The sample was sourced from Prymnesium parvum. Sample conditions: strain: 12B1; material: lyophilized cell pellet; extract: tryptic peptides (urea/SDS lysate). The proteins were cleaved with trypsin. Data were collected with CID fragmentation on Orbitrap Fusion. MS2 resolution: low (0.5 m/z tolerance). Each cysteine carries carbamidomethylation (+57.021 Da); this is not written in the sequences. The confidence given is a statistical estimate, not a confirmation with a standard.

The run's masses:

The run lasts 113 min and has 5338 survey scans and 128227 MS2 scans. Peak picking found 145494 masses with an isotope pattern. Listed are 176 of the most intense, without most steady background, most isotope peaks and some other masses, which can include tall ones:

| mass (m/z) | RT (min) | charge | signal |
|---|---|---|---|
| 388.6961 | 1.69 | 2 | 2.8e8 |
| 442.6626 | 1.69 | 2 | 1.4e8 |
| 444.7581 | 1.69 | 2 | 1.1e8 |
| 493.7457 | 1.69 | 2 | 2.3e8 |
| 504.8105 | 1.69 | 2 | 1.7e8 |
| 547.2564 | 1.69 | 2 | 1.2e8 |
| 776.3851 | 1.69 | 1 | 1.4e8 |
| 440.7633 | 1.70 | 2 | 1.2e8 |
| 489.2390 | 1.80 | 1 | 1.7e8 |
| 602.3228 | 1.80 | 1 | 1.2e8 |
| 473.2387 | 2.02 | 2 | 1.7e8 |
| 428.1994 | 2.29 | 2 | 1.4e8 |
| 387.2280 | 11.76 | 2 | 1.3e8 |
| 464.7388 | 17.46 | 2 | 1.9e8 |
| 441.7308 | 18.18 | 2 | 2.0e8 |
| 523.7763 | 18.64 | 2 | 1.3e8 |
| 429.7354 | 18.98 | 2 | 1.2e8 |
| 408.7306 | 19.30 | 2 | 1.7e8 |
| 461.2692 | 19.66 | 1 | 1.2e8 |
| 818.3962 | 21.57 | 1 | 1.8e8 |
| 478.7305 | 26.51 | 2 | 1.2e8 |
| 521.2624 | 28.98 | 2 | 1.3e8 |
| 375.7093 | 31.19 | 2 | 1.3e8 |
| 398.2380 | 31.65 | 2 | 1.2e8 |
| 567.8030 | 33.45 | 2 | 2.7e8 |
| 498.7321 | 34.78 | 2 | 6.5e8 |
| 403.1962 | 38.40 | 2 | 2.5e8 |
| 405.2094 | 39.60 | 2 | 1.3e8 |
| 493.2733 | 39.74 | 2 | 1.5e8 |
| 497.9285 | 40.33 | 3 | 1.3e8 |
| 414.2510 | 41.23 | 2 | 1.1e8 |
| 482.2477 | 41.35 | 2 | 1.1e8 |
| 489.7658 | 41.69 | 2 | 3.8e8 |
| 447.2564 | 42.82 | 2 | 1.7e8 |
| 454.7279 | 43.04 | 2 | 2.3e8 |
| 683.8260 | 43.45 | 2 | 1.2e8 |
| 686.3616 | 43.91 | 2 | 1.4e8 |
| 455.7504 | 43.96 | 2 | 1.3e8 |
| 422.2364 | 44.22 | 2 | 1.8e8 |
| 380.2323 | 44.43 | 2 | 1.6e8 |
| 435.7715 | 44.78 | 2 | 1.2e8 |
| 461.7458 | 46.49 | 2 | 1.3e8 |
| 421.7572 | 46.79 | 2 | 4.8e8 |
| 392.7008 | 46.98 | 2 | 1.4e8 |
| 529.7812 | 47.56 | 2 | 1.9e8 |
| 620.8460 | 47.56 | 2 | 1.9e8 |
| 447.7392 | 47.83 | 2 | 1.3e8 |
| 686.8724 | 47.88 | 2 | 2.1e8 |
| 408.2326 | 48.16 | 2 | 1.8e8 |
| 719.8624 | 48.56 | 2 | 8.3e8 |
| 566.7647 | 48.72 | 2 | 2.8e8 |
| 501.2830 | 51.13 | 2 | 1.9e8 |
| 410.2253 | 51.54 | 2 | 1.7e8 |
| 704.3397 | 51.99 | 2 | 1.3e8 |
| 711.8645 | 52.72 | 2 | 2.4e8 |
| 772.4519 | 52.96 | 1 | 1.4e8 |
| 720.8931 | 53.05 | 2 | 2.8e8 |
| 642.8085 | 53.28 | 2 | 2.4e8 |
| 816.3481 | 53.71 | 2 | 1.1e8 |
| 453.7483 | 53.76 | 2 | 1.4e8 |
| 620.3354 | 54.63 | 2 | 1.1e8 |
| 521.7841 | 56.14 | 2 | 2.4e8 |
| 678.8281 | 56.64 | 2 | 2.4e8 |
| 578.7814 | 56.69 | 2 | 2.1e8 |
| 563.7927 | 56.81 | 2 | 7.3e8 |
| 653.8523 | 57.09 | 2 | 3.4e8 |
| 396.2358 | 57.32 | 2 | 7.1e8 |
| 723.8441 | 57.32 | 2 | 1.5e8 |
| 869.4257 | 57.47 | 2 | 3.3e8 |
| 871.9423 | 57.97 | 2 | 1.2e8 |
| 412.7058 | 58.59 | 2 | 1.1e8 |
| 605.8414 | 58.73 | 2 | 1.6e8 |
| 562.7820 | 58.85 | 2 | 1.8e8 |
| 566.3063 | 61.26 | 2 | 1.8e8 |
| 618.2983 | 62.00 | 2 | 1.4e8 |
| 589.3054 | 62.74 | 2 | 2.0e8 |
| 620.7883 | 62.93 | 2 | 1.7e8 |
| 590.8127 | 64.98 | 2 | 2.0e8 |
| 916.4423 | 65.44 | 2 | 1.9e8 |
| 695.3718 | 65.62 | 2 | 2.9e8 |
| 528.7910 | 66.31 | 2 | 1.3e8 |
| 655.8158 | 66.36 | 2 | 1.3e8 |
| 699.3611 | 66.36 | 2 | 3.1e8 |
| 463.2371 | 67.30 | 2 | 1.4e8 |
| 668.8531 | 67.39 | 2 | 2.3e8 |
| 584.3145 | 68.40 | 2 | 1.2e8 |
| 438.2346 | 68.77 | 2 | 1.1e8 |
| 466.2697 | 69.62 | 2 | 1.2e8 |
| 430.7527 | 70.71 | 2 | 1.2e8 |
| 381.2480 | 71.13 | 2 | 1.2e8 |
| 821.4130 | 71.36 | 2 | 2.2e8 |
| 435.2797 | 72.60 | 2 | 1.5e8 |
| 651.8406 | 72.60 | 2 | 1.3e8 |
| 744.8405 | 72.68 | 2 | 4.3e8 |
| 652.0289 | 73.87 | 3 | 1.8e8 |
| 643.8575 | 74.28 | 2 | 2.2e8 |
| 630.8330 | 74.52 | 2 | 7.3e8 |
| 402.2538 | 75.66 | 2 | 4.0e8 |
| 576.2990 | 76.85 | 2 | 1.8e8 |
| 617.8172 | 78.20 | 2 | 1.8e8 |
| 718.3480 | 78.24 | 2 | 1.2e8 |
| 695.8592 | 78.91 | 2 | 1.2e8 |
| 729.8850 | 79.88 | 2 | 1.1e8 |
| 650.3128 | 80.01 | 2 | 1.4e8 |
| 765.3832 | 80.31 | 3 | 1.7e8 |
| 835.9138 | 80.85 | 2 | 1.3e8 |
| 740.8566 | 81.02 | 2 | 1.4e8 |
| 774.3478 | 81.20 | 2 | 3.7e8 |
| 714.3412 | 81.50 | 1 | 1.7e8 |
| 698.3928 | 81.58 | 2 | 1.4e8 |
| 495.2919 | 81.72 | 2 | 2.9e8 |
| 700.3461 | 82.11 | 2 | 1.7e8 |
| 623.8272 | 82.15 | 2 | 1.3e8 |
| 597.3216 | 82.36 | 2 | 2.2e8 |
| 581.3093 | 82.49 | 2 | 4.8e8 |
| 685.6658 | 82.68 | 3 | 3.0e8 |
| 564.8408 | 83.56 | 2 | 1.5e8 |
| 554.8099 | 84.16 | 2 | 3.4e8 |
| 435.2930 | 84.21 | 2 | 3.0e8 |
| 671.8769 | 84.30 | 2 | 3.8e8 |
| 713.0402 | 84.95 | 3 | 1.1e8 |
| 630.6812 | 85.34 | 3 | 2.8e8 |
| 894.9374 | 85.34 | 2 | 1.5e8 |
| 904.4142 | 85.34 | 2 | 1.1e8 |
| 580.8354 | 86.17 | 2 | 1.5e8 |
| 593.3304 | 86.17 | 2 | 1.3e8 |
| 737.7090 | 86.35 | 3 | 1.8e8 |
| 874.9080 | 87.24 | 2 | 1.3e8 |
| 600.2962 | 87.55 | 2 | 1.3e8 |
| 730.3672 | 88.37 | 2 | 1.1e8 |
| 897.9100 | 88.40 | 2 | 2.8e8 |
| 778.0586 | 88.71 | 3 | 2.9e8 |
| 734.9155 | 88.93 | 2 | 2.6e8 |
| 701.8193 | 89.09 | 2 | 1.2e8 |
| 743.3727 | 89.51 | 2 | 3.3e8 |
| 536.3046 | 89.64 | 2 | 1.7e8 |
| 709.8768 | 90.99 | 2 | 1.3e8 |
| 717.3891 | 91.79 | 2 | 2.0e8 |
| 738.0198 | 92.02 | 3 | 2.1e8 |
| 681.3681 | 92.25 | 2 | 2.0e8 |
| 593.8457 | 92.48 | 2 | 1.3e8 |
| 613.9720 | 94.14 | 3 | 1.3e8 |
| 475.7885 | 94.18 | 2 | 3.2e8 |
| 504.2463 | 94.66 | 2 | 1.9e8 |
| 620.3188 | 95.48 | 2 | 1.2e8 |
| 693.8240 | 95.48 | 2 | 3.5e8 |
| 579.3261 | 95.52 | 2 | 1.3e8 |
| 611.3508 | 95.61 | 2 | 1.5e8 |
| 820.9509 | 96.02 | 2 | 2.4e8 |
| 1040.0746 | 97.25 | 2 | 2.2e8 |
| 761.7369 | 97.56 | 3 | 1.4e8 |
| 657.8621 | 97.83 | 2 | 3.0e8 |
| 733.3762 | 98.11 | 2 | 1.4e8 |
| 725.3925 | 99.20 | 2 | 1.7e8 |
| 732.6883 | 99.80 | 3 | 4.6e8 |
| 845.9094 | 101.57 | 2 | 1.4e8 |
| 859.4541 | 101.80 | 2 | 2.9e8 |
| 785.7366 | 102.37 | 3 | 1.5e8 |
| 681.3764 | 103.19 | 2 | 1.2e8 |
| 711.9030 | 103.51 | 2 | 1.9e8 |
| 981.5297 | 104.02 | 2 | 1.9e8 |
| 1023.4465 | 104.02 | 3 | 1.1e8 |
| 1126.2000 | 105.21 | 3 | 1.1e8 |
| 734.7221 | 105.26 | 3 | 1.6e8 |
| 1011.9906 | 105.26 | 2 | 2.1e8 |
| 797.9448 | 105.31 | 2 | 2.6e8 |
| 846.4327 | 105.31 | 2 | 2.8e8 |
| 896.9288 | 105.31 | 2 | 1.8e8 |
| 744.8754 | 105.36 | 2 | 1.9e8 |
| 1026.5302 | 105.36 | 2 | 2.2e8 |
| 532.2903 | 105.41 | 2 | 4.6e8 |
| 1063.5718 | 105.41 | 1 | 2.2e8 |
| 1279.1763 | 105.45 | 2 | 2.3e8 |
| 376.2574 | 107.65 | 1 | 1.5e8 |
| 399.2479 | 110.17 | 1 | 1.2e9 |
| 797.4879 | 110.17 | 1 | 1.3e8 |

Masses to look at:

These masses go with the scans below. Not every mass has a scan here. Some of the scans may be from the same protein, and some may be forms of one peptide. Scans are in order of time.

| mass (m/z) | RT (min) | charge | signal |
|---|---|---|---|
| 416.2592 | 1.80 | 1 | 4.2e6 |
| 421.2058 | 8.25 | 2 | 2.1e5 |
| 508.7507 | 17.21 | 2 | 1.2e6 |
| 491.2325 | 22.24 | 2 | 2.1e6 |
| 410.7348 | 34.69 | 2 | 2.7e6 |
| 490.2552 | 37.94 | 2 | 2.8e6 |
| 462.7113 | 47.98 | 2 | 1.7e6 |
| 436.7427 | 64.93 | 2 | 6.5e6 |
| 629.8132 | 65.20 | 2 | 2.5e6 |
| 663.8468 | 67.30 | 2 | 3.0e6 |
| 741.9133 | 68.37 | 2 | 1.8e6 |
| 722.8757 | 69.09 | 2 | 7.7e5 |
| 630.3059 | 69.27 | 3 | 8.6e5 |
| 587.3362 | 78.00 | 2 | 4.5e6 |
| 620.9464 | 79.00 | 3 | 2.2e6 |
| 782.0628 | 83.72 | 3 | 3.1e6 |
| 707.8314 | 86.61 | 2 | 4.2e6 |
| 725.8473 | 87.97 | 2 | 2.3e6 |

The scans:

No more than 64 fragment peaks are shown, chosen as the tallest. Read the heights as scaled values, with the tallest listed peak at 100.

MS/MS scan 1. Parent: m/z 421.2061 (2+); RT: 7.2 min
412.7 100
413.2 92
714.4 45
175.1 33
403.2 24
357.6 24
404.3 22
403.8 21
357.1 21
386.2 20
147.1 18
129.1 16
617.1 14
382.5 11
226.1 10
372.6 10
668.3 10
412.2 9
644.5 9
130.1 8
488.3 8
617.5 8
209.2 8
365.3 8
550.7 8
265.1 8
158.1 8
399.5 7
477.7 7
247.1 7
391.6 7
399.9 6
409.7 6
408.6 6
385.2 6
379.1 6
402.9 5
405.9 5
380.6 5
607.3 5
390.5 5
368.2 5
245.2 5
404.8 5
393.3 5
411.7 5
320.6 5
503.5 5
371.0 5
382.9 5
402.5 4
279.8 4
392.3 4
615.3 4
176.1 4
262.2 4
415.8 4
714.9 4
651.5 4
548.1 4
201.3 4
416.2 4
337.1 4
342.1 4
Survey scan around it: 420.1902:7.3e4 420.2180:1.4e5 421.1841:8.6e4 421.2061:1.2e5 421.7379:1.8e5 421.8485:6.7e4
Leading candidate: unidentified

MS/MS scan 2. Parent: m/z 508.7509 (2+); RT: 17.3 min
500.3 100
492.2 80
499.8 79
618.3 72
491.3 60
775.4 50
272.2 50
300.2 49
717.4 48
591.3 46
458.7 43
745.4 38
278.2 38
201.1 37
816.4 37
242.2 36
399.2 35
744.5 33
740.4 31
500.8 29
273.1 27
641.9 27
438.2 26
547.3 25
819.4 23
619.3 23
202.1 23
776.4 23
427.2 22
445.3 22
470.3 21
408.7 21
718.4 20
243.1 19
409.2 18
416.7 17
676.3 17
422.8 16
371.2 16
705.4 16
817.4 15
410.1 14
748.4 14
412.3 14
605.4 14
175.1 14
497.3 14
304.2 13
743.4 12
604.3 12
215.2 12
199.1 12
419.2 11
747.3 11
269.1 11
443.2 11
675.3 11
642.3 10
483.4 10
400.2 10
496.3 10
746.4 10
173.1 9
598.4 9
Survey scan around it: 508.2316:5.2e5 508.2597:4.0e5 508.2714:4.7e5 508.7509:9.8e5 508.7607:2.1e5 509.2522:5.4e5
Leading candidate: unassigned

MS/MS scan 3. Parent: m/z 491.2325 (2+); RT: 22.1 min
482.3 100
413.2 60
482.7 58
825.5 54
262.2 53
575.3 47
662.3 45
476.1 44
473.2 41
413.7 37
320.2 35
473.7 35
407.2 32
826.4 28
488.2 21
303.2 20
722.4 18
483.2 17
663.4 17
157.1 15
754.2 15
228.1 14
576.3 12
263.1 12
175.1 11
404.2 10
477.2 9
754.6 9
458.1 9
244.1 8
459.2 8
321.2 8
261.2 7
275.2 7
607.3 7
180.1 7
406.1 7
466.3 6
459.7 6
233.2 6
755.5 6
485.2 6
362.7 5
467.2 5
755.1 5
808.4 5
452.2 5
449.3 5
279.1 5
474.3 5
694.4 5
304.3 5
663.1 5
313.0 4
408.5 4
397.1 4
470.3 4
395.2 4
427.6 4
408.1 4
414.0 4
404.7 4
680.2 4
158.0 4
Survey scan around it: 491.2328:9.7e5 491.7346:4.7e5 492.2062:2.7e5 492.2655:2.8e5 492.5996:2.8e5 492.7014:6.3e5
Leading candidate: GVYSSPESR [high]
Peak annotations:
ion	m/z
b2	157.1
y1	175.1
y2-18	244.1
y2	262.2
b3	320.2
y7-18(2+)	404.2
b4	407.2
b4 13C	408.1
y7(2+)	413.2
y4-18	470.3
precursor-18(2+)	482.3
y4	488.2
y5	575.3
y5 13C	576.3
y6	662.3
y7-17	808.4
y7	825.5
y7 13C	826.4

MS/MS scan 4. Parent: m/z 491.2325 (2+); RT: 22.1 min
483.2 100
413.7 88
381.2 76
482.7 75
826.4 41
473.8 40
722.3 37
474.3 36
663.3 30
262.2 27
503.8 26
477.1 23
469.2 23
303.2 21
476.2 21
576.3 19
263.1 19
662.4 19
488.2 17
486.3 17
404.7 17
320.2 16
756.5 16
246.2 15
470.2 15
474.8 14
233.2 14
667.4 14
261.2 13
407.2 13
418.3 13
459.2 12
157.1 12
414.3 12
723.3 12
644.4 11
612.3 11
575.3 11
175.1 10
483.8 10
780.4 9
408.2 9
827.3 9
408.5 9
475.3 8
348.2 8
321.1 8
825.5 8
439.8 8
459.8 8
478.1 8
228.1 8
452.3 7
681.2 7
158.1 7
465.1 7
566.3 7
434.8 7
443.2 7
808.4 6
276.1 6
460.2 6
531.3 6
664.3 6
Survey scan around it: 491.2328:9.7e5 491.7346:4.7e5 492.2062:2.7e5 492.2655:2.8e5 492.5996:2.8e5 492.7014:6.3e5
Same precursor as scan 3 and at about the same time. Recurring here: scan 3's b4, y1, y2, y4, y5, y6, y7 and y7(2+).
Leading candidate: GVYSSPESR [high]
Peak annotations:
ion	m/z
b2	157.1
y1	175.1
y2	262.2
b3	320.2
b4	407.2
y7(2+)	413.7
b5-18	476.2
precursor-17(2+)	483.2
y4	488.2
y5	575.3
y6-18	644.4
y6	662.4
y7-17	808.4
y7	825.5

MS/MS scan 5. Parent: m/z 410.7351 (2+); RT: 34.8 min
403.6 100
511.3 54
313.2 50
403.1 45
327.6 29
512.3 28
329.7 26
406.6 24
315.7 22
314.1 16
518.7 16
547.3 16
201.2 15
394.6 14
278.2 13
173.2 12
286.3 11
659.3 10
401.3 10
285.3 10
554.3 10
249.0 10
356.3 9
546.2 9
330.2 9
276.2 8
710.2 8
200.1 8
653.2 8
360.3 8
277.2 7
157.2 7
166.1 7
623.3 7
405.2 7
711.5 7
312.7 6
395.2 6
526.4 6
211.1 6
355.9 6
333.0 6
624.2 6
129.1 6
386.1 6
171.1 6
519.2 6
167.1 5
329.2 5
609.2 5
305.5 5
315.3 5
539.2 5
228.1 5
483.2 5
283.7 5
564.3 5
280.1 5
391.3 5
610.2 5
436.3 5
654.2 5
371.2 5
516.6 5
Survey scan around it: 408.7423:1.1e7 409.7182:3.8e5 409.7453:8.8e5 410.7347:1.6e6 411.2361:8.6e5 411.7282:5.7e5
Leading candidate: no peptide assigned

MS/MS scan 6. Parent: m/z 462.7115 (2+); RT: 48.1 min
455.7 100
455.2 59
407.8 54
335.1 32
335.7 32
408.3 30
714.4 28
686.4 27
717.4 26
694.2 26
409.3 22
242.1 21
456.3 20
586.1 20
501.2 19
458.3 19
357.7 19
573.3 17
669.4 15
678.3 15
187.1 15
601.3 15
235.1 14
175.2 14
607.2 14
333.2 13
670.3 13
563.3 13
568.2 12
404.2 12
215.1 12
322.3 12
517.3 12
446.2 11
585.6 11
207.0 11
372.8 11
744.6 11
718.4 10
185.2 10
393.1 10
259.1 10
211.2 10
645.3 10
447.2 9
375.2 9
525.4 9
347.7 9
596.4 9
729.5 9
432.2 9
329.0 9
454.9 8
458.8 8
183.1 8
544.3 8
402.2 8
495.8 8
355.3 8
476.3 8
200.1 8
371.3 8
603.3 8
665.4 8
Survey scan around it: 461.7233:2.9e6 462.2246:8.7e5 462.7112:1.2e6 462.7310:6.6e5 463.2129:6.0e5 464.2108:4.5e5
Leading candidate: unidentified

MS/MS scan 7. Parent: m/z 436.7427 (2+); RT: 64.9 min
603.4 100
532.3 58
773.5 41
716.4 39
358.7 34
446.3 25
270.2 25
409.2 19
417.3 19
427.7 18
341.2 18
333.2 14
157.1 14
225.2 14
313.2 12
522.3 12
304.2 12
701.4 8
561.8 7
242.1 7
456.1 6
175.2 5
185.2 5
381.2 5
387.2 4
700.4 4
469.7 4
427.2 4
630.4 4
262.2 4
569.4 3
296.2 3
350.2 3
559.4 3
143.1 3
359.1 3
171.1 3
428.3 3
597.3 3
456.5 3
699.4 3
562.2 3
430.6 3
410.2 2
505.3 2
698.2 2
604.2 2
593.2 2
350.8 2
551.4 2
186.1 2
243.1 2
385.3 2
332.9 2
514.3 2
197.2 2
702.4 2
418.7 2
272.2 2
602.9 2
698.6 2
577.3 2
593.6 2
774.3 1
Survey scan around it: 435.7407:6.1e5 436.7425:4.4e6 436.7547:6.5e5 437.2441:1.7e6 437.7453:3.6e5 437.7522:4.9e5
Leading candidate: VGLADLER [high]
Peak annotations:
ion	m/z
b2	157.1
y1	175.2
b3	270.2
y2	304.2
b4	341.2
y6(2+)	358.7
y7(2+)	387.2
y3	417.3
precursor-18(2+)	427.7
y4	532.3
b6	569.4
y5	603.4
y6-17	699.4
y6	716.4
y7	773.5
y7 13C	774.3

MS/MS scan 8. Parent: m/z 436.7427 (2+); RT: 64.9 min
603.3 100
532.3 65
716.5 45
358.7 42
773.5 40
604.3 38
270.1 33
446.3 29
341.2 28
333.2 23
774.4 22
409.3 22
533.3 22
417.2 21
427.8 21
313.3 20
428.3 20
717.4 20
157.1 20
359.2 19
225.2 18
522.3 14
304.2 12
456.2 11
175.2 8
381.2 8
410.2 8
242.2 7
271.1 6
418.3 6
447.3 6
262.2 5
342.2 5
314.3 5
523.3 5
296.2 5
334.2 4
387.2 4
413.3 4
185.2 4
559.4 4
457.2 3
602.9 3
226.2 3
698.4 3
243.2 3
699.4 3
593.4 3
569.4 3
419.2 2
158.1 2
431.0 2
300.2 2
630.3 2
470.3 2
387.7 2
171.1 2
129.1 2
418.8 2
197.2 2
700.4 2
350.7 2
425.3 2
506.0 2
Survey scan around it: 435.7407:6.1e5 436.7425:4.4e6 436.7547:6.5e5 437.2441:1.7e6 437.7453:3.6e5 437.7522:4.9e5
The same precursor as scan 7 and at about the same time. The peaks in common include that scan's y1, y2, y3, y4, y5, y6, y6(2+) and y7.
Leading candidate: VGLADLER [high]
Peak annotations:
ion	m/z
a2	129.1
b2	157.1
y1	175.2
a3	242.2
b3	270.1
y2	304.2
a4	313.3
b4	341.2
y6(2+)	358.7
y3	417.2
y3 13C	418.3
precursor-18(2+)	427.8
b5	456.2
b5 13C	457.2
y4	532.3
y4 13C	533.3
b6	569.4
y5	603.3
y5 13C	604.3
b7	698.4
y6	716.5
y6 13C	717.4
y7	773.5
y7 13C	774.4

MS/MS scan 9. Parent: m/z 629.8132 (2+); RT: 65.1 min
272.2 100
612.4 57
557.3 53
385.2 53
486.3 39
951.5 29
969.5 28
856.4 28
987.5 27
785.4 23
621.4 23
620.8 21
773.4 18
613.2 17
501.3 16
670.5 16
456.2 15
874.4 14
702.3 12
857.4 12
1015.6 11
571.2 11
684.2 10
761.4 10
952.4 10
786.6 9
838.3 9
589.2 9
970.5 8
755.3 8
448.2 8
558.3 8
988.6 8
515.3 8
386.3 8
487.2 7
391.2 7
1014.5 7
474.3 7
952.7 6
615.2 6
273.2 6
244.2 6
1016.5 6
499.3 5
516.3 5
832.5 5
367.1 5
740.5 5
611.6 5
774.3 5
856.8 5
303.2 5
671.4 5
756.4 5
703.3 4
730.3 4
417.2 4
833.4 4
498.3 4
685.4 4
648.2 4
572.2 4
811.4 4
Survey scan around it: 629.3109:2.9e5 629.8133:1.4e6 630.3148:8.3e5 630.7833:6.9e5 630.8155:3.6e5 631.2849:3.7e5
Leading candidate: EDSAADLATIPR [high]
Peak annotations:
ion	m/z
y2	272.2
y3	385.2
y3 13C	386.3
b5-18	456.2
b5	474.3
y4	486.3
y4 13C	487.2
y5	557.3
y5 13C	558.3
b6-18	571.2
b6-18 13C	572.2
b6	589.2
precursor-18(2+)	620.8
y6	670.5
y6 13C	671.4
b7-18	684.2
b7-18 13C	685.4
b7	702.3
b7 13C	703.3
b8-18	755.3
b8-18 13C	756.4
b8	773.4
b8 13C	774.3
y7	785.4
y7 13C	786.6
b9-18 or y8	856.4
b9	874.4
b10-18	969.5
b10-18 13C	970.5
b10	987.5
b10 13C	988.6
y10	1014.5

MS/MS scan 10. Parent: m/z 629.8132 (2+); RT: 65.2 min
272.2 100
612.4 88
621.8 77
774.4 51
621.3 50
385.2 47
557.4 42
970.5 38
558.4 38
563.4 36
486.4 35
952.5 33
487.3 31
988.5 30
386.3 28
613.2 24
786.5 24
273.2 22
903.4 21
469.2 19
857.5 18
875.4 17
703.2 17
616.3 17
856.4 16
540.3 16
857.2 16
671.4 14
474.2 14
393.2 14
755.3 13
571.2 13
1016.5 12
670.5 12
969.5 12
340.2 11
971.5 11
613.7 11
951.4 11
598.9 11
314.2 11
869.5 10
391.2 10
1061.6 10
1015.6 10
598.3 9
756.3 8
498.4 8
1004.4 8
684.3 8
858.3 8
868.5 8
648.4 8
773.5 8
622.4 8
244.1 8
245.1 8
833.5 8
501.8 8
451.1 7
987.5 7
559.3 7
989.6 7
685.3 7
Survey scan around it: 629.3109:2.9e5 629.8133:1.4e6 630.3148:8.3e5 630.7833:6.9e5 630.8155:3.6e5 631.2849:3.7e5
The same precursor as scan 9 and at about the same time. Shared peaks include that scan's b5, b8, b10, y2, y3, y4, y5 and y6.
Leading candidate: EDSAADLATIPR [high]
Peak annotations:
ion	m/z
y2	272.2
b3-18	314.2
y3	385.2
y7(2+)	393.2
y4-17	469.2
b5	474.2
y4	486.4
y5-17	540.3
y5	557.4
b6-18	571.2
y6	670.5
b7-18	684.3
b8-18	755.3
b8-18 13C	756.3
b8	773.5
y8 or b9-18	856.4
b10-18	969.5
b10	987.5

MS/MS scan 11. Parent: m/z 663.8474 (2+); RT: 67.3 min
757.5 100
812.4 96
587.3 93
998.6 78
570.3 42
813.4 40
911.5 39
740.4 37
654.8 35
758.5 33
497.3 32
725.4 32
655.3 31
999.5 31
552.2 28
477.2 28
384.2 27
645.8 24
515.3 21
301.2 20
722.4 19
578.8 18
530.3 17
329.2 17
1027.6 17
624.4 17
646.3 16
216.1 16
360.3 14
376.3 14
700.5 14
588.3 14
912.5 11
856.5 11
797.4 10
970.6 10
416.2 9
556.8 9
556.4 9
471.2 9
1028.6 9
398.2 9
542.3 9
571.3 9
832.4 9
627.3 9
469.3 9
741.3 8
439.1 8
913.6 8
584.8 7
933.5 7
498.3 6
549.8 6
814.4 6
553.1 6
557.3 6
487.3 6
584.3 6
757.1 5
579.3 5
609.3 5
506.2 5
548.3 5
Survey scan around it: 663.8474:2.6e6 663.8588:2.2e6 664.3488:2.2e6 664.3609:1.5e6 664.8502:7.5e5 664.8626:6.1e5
Leading candidate: TGGLSVSTFTTQK [high]
Peak annotations:
ion	m/z
b3	216.1
a4	301.2
b4	329.2
y3	376.3
b5-18	398.2
b5	416.2
y4	477.2
a6	487.3
b6-18	497.3
b6-18 13C	498.3
b6	515.3
y10(2+)	556.4
b7-18	584.3
y11(2+)	584.8
y5	624.4
precursor-18(2+)	654.8
y6	725.4
y7	812.4
y7 13C	813.4
b9-18	832.4
y8	911.5
y8 13C	912.5
b10-18	933.5
y9	998.6
y9 13C	999.5

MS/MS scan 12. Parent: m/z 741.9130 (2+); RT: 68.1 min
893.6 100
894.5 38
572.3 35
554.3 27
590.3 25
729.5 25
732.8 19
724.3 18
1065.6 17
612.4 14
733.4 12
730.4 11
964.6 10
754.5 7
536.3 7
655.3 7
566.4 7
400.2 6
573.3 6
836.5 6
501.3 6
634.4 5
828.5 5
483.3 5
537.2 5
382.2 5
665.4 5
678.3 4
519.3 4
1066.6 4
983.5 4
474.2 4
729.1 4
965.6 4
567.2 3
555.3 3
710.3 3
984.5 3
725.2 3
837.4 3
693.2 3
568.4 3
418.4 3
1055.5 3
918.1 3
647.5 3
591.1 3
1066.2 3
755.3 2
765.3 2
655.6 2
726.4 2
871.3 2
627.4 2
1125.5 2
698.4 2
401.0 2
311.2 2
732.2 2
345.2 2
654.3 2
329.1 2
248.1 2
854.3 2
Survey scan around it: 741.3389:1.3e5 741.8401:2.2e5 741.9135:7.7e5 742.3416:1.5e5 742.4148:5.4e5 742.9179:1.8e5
Leading candidate: SASTATAPALPAVVAR [high]
Peak annotations:
ion	m/z
b4-18	329.1
y3	345.2
b5-18	400.2
b6-18	501.3
b6	519.3
b7-18	572.3
b7	590.3
b7 13C	591.1
y6	612.4
y15(2+)	698.4
precursor-18(2+)	732.8
y9	893.6
y9 13C	894.5
y10	964.6
y10 13C	965.6
y11	1065.6

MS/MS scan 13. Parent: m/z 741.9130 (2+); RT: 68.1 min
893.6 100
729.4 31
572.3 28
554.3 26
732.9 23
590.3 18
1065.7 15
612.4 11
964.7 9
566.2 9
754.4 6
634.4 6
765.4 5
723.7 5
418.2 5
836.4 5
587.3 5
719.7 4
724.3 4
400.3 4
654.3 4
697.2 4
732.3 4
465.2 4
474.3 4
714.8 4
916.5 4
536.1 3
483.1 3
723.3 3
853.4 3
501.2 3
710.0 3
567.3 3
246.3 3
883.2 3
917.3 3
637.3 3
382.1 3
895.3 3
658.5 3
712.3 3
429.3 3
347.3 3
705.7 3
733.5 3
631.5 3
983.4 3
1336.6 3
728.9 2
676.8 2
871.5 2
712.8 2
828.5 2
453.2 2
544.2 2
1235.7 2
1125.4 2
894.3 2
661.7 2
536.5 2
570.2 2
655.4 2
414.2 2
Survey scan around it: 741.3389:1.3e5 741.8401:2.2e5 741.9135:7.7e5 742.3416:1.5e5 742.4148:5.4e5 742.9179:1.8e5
The same precursor as scan 12 and at about the same time. Recurring here: scan 12's b7, y6, y9, y10 and y11.
Leading candidate: SASTATAPALPAVVAR [fairly high]
Peak annotations:
ion	m/z
b4	347.3
b5-18	400.3
b5	418.2
b6-18	501.2
b7-18	572.3
b7	590.3
y6	612.4
precursor-18(2+)	732.9
b10	871.5
y9	893.6
y10	964.7
y11	1065.7

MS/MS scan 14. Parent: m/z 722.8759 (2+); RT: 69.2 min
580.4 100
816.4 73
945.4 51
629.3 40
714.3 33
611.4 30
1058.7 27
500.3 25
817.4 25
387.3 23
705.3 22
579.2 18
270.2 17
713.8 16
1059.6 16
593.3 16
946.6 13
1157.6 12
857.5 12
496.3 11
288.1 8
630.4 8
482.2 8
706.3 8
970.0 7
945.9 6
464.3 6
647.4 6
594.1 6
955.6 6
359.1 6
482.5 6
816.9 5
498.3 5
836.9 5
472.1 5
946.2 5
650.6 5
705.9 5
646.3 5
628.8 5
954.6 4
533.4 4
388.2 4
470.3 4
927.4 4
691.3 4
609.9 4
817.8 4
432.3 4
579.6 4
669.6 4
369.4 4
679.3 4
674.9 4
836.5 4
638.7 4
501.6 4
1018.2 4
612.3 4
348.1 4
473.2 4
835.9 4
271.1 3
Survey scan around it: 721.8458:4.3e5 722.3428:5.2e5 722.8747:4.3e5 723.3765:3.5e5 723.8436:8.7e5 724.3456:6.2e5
Leading candidate: STVVLEPDATLGDK [high]
Peak annotations:
ion	m/z
b3-18	270.2
b3	288.1
b4	387.3
b4 13C	388.2
y4	432.3
b5-18	482.2
b5	500.3
y5	533.4
y11(2+)	579.2
b6-18	611.4
b6	629.3
b6 13C	630.4
precursor-18(2+)	714.3
y8	816.4
y9-18	927.4
y9	945.4
y10	1058.7
y10 13C	1059.6
y11	1157.6

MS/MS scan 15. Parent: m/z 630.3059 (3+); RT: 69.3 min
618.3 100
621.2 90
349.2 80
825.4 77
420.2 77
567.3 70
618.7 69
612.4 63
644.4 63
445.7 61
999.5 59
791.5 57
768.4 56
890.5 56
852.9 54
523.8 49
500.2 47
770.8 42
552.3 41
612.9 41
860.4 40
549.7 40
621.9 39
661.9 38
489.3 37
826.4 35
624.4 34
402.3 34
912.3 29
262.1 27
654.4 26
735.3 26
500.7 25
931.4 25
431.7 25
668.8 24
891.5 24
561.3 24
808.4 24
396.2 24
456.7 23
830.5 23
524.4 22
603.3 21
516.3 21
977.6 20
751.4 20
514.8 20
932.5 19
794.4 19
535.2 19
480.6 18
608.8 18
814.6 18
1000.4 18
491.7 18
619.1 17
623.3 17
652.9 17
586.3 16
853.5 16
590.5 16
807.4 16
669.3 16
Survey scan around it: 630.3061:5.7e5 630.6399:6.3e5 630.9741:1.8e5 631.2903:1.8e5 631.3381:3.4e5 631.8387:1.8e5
Leading candidate: SRLESAFVSSGNSFASSR [high]
Peak annotations:
ion	m/z
y2	262.1
y3	349.2
b7(2+)	396.2
y4	420.2
b8(2+)	445.7
y9(2+)	456.7
b9(2+)	489.3
y10(2+)	500.2
y11(2+)	549.7
b11(2+)	561.3
y5	567.3
b12(2+)	618.3
y12(2+)	623.3
precursor-18(3+)	624.4
b6	644.4
b13-18(2+)	652.9
y6	654.4
b13(2+)	661.9
b14(2+)	735.3
y7-17	751.4
y7	768.4
b15(2+)	770.8
b7	791.5
y8-18	807.4
y8-17	808.4
b16(2+) or y16-18(2+)	814.6
y8	825.4
y8 13C	826.4
b8	890.5
b8 13C	891.5
y9	912.3
b9	977.6
y10	999.5
y10 13C	1000.4

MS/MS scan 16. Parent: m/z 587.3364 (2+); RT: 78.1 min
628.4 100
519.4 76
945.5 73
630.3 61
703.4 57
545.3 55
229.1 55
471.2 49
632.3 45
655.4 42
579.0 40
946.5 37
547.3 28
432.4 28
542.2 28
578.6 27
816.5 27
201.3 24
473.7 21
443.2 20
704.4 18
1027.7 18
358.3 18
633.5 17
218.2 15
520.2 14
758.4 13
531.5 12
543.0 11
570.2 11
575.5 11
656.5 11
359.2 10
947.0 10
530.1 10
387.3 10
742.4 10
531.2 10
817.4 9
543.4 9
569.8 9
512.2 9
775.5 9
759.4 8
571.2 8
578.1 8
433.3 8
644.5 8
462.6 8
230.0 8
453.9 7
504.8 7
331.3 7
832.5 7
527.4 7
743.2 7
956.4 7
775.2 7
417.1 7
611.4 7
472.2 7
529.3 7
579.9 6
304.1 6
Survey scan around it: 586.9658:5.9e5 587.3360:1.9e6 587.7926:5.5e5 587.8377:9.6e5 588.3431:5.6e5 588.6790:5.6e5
Leading candidate: VEELALSTLAK [high]
Peak annotations:
ion	m/z
a2 or y2-17	201.3
y2	218.2
b2	229.1
y3	331.3
b3	358.3
y4	432.4
y4 13C	433.3
a4	443.2
b4	471.2
b4 13C	472.2
y5	519.4
y5 13C	520.2
b5	542.2
precursor-18(2+)	578.6
y6	632.3
y6 13C	633.5
b6	655.4
b6 13C	656.5
y7	703.4
y7 13C	704.4
b7	742.4
y8	816.5
y8 13C	817.4
y9	945.5
y9 13C	946.5
b9	956.4
b10	1027.7

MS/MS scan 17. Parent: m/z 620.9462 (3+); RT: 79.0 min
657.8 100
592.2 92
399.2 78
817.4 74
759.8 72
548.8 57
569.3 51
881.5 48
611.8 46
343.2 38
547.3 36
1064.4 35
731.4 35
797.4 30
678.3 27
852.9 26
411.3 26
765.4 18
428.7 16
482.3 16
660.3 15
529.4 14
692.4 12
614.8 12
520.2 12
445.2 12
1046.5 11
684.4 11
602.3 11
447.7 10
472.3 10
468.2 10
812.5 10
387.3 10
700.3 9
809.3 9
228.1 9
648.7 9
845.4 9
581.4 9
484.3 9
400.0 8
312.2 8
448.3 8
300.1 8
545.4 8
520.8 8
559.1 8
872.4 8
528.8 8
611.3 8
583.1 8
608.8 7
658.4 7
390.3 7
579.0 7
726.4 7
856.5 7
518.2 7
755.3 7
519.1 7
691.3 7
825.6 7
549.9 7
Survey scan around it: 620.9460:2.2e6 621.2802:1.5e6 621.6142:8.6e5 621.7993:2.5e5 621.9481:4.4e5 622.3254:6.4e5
Leading candidate: VGADGFMSPSDPMSAVHR [high]
Peak annotations:
ion	m/z
b3	228.1
y2	312.2
b4	343.2
y7(2+)	399.2
y3	411.3
y4	482.3
y15(3+)	545.4
b6	547.3
y10(2+)	548.8
y5	569.3
b12(2+)	581.4
y11(2+)	592.2
y12(2+)	657.8
b7-18	660.3
b7	678.3
y6	700.3
y13(2+)	731.4
y14(2+)	759.8
b8	765.4
y7	797.4
y15(2+)	817.4
y16(2+)	852.9
y17-18(2+)	872.4
y17(2+)	881.5
b11-18	1046.5
b11	1064.4

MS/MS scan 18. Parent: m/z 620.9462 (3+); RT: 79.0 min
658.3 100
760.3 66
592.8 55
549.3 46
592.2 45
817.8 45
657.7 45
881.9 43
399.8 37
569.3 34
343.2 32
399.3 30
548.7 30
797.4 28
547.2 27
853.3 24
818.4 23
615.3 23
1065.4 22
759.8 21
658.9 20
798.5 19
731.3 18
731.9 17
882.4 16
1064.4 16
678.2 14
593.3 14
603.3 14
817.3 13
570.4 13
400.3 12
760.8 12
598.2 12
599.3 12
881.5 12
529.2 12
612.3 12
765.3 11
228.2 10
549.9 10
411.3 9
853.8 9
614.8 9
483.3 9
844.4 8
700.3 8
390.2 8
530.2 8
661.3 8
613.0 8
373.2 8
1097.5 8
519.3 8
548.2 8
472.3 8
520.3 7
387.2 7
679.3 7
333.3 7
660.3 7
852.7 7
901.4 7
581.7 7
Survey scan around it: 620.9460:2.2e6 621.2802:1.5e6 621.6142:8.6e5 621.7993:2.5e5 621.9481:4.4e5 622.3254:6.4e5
Same precursor as scan 17 and at about the same time. The peaks in common include that scan's y7, y7(2+), y10(2+), y13(2+), y14(2+), y15(2+), y16(2+) and y17(2+).
Leading candidate: VGADGFMSPSDPMSAVHR [high]
Peak annotations:
ion	m/z
b3	228.2
b4	343.2
y7(2+)	399.3
y3	411.3
a6	519.3
b6-18	529.2
b6	547.2
b6 13C	548.2
y10(2+)	548.7
y5	569.3
y5 13C	570.4
b12(2+)	581.7
y11(2+)	592.8
precursor-18(3+)	615.3
y12(2+)	658.3
b7-18	660.3
b7-17	661.3
b7	678.2
b7 13C	679.3
y6	700.3
y13(2+)	731.3
y14(2+)	760.3
b8	765.3
y7	797.4
y7 13C	798.5
y15(2+)	817.8
y16(2+)	853.3
y17(2+)	881.5
b11	1064.4

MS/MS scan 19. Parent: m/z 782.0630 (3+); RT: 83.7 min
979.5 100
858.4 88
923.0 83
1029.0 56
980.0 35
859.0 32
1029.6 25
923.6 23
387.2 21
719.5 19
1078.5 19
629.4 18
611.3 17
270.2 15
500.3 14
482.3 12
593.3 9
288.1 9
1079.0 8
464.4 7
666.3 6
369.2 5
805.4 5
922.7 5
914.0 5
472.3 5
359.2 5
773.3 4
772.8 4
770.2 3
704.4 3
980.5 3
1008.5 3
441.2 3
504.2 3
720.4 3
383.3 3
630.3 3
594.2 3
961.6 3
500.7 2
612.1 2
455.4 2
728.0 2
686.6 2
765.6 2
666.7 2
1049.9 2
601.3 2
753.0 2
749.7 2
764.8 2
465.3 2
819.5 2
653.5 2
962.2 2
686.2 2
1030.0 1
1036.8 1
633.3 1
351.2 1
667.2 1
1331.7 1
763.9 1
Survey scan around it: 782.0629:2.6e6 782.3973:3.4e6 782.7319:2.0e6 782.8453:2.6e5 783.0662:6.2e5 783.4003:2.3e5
Relative to scan 14, this peptide measures about 899.43 Da heavier. Shared peaks include that scan's b3, b4, b5 and b6. Moved by the same mass, divided by the ion's charge: that scan's y4 to 1331.7 (y12 here), y11(2+) to 1029.0 (y19(2+) here).
Leading candidate: STVVLEPDATLGDKITAEEEAR [high]
Peak annotations:
ion	m/z
b3-18	270.2
b3	288.1
a4	359.2
b4-18	369.2
b4	387.2
b5-18	482.3
b5	500.3
y4	504.2
b6-18	611.3
b6-18 13C	612.1
b6	629.4
b6 13C	630.3
y12(2+)	666.3
y6	704.4
y20(3+)	719.5
y7	805.4
y16(2+)	858.4
y17-18(2+)	914.0
y17(2+)	923.0
y18(2+)	979.5
y19(2+)	1029.0
y20(2+)	1078.5
y12	1331.7

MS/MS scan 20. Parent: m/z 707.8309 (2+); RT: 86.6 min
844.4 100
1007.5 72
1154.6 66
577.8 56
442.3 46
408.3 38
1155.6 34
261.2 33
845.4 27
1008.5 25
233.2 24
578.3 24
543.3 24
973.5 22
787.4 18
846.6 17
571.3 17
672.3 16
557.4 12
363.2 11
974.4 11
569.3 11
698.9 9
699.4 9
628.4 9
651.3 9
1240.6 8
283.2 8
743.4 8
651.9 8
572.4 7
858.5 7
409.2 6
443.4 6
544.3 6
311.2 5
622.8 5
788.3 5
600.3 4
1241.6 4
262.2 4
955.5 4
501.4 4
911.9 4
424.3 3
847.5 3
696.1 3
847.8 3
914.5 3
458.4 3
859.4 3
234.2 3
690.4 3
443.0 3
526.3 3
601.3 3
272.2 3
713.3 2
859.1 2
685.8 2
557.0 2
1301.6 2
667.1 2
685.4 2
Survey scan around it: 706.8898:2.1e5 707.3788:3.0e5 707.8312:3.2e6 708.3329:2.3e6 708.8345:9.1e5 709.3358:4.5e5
Leading candidate: IFFYGDDDPAVR [high]
Peak annotations:
ion	m/z
a2	233.2
b2	261.2
b3	408.3
b3 13C	409.2
y4-18	424.3
y4	442.3
a4	543.3
y5	557.4
b4	571.3
b4 13C	572.4
y10(2+)	577.8
a5	600.3
b5	628.4
y11(2+)	651.3
y6	672.3
precursor-18(2+)	698.9
b6	743.4
y7	787.4
y7 13C	788.3
y8	844.4
y8 13C	845.4
b7	858.5
b8-18	955.5
b8	973.5
b8 13C	974.4
y9	1007.5
y9 13C	1008.5
y10	1154.6
y10 13C	1155.6
b11	1240.6
b11 13C	1241.6
y11	1301.6

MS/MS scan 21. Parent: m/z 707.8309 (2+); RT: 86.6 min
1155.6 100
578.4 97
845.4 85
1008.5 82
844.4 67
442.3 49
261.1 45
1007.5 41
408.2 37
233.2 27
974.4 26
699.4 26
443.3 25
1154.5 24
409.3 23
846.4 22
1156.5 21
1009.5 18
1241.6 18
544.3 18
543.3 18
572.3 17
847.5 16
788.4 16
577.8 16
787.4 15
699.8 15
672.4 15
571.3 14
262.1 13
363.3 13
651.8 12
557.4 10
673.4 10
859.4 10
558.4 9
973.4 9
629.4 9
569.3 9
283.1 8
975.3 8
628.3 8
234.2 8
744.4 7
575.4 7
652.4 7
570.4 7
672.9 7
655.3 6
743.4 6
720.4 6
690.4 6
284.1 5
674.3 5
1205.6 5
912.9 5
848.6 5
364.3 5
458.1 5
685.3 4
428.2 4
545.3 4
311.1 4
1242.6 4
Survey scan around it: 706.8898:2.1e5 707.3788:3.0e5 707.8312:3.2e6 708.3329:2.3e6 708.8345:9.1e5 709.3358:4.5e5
Same precursor as scan 20 and at about the same time. The peaks in common include that scan's y4, y5, y6, y7, y8, y9, y10 and y10(2+).
Leading candidate: IFFYGDDDPAVR [high]
Peak annotations:
ion	m/z
a2	233.2
b2	261.1
b3	408.2
y4	442.3
a4	543.3
y5	557.4
b4	571.3
y10(2+)	577.8
b5	628.3
y6-17	655.3
y6	672.4
b6	743.4
y7	787.4
y8	844.4
b8	973.4
y9	1007.5
y10	1154.5

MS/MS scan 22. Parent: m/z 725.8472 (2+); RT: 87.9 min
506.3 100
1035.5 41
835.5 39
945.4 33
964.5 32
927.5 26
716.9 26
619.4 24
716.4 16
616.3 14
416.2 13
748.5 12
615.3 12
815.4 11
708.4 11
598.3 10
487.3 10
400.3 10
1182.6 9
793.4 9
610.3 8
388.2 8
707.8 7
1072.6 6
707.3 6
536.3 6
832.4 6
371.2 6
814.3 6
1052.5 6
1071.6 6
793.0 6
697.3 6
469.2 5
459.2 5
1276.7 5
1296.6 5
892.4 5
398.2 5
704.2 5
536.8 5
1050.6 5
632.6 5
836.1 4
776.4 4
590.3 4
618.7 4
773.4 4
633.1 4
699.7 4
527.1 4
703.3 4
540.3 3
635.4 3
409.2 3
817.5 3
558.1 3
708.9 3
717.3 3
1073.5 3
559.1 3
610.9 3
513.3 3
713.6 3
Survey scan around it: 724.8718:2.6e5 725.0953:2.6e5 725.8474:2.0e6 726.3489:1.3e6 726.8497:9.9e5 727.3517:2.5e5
Leading candidate: GPGGFAESELPSFR [high]
Peak annotations:
ion	m/z
a5	388.2
b5-18	398.2
y3	409.2
b5	416.2
a6	459.2
b6-18	469.2
b6	487.3
y4	506.3
b7-18	598.3
b7	616.3
y5	619.4
b8	703.3
precursor-18(2+)	716.9
y6	748.5
b9-18	814.3
y7-18	817.5
b9	832.4
y7	835.5
b10-18	927.5
b10	945.4
y8	964.5
y9	1035.5
y10	1182.6
b13	1276.7
y12	1296.6

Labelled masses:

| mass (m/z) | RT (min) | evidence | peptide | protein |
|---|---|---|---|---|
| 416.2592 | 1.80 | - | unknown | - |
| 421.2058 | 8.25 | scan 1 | unknown | - |
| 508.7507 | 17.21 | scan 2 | unknown | - |
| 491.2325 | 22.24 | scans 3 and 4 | GVYSSPESR | Peptidase M16C associated domain-containing protein (A0AB34K3E1) |
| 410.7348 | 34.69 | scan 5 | unknown | - |
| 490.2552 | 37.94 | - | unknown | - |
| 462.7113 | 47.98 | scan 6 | unknown | - |
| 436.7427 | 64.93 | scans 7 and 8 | VGLADLER | Peptidase M16C associated domain-containing protein (A0AB34K3E1) |
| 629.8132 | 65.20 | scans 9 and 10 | EDSAADLATIPR | Peptidase M16C associated domain-containing protein (A0AB34K3E1) |
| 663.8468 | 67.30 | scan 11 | TGGLSVSTFTTQK | Peptidase M16C associated domain-containing protein (A0AB34K3E1) |
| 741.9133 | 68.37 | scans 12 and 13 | SASTATAPALPAVVAR | Peptidase M16C associated domain-containing protein (A0AB34K3E1) |
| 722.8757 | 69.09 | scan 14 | STVVLEPDATLGDK | Peptidase M16C associated domain-containing protein (A0AB34K3E1) |
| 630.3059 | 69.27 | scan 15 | SRLESAFVSSGNSFASSR | Peptidase M16C associated domain-containing protein (A0AB34K3E1) |
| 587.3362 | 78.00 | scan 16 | VEELALSTLAK | Peptidase M16C associated domain-containing protein (A0AB34K3E1) |
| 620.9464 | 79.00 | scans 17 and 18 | VGADGFMSPSDPMSAVHR | Peptidase M16C associated domain-containing protein (A0AB34K3E1) |
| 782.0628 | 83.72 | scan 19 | STVVLEPDATLGDKITAEEEAR | Peptidase M16C associated domain-containing protein (A0AB34K3E1) |
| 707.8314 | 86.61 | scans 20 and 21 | IFFYGDDDPAVR | Peptidase M16C associated domain-containing protein (A0AB34K3E1) |
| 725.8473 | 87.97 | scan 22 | GPGGFAESELPSFR | Uncharacterized protein (A0AB34J0L7) |

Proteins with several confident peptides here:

- Scans 3, 4, 7, 8, 9, 10, 11, 12, 13, 14, 15, 16, 17, 18, 19, 20 and 21: 11 peptides of Peptidase M16C associated domain-containing protein (AB1Y20_010073, A0AB34K3E1). These scans cover residues 44-59, 225-233, 282-293, 416-426, 520-541, 571-590, 666-696 and 739-756 of its 1050 residues.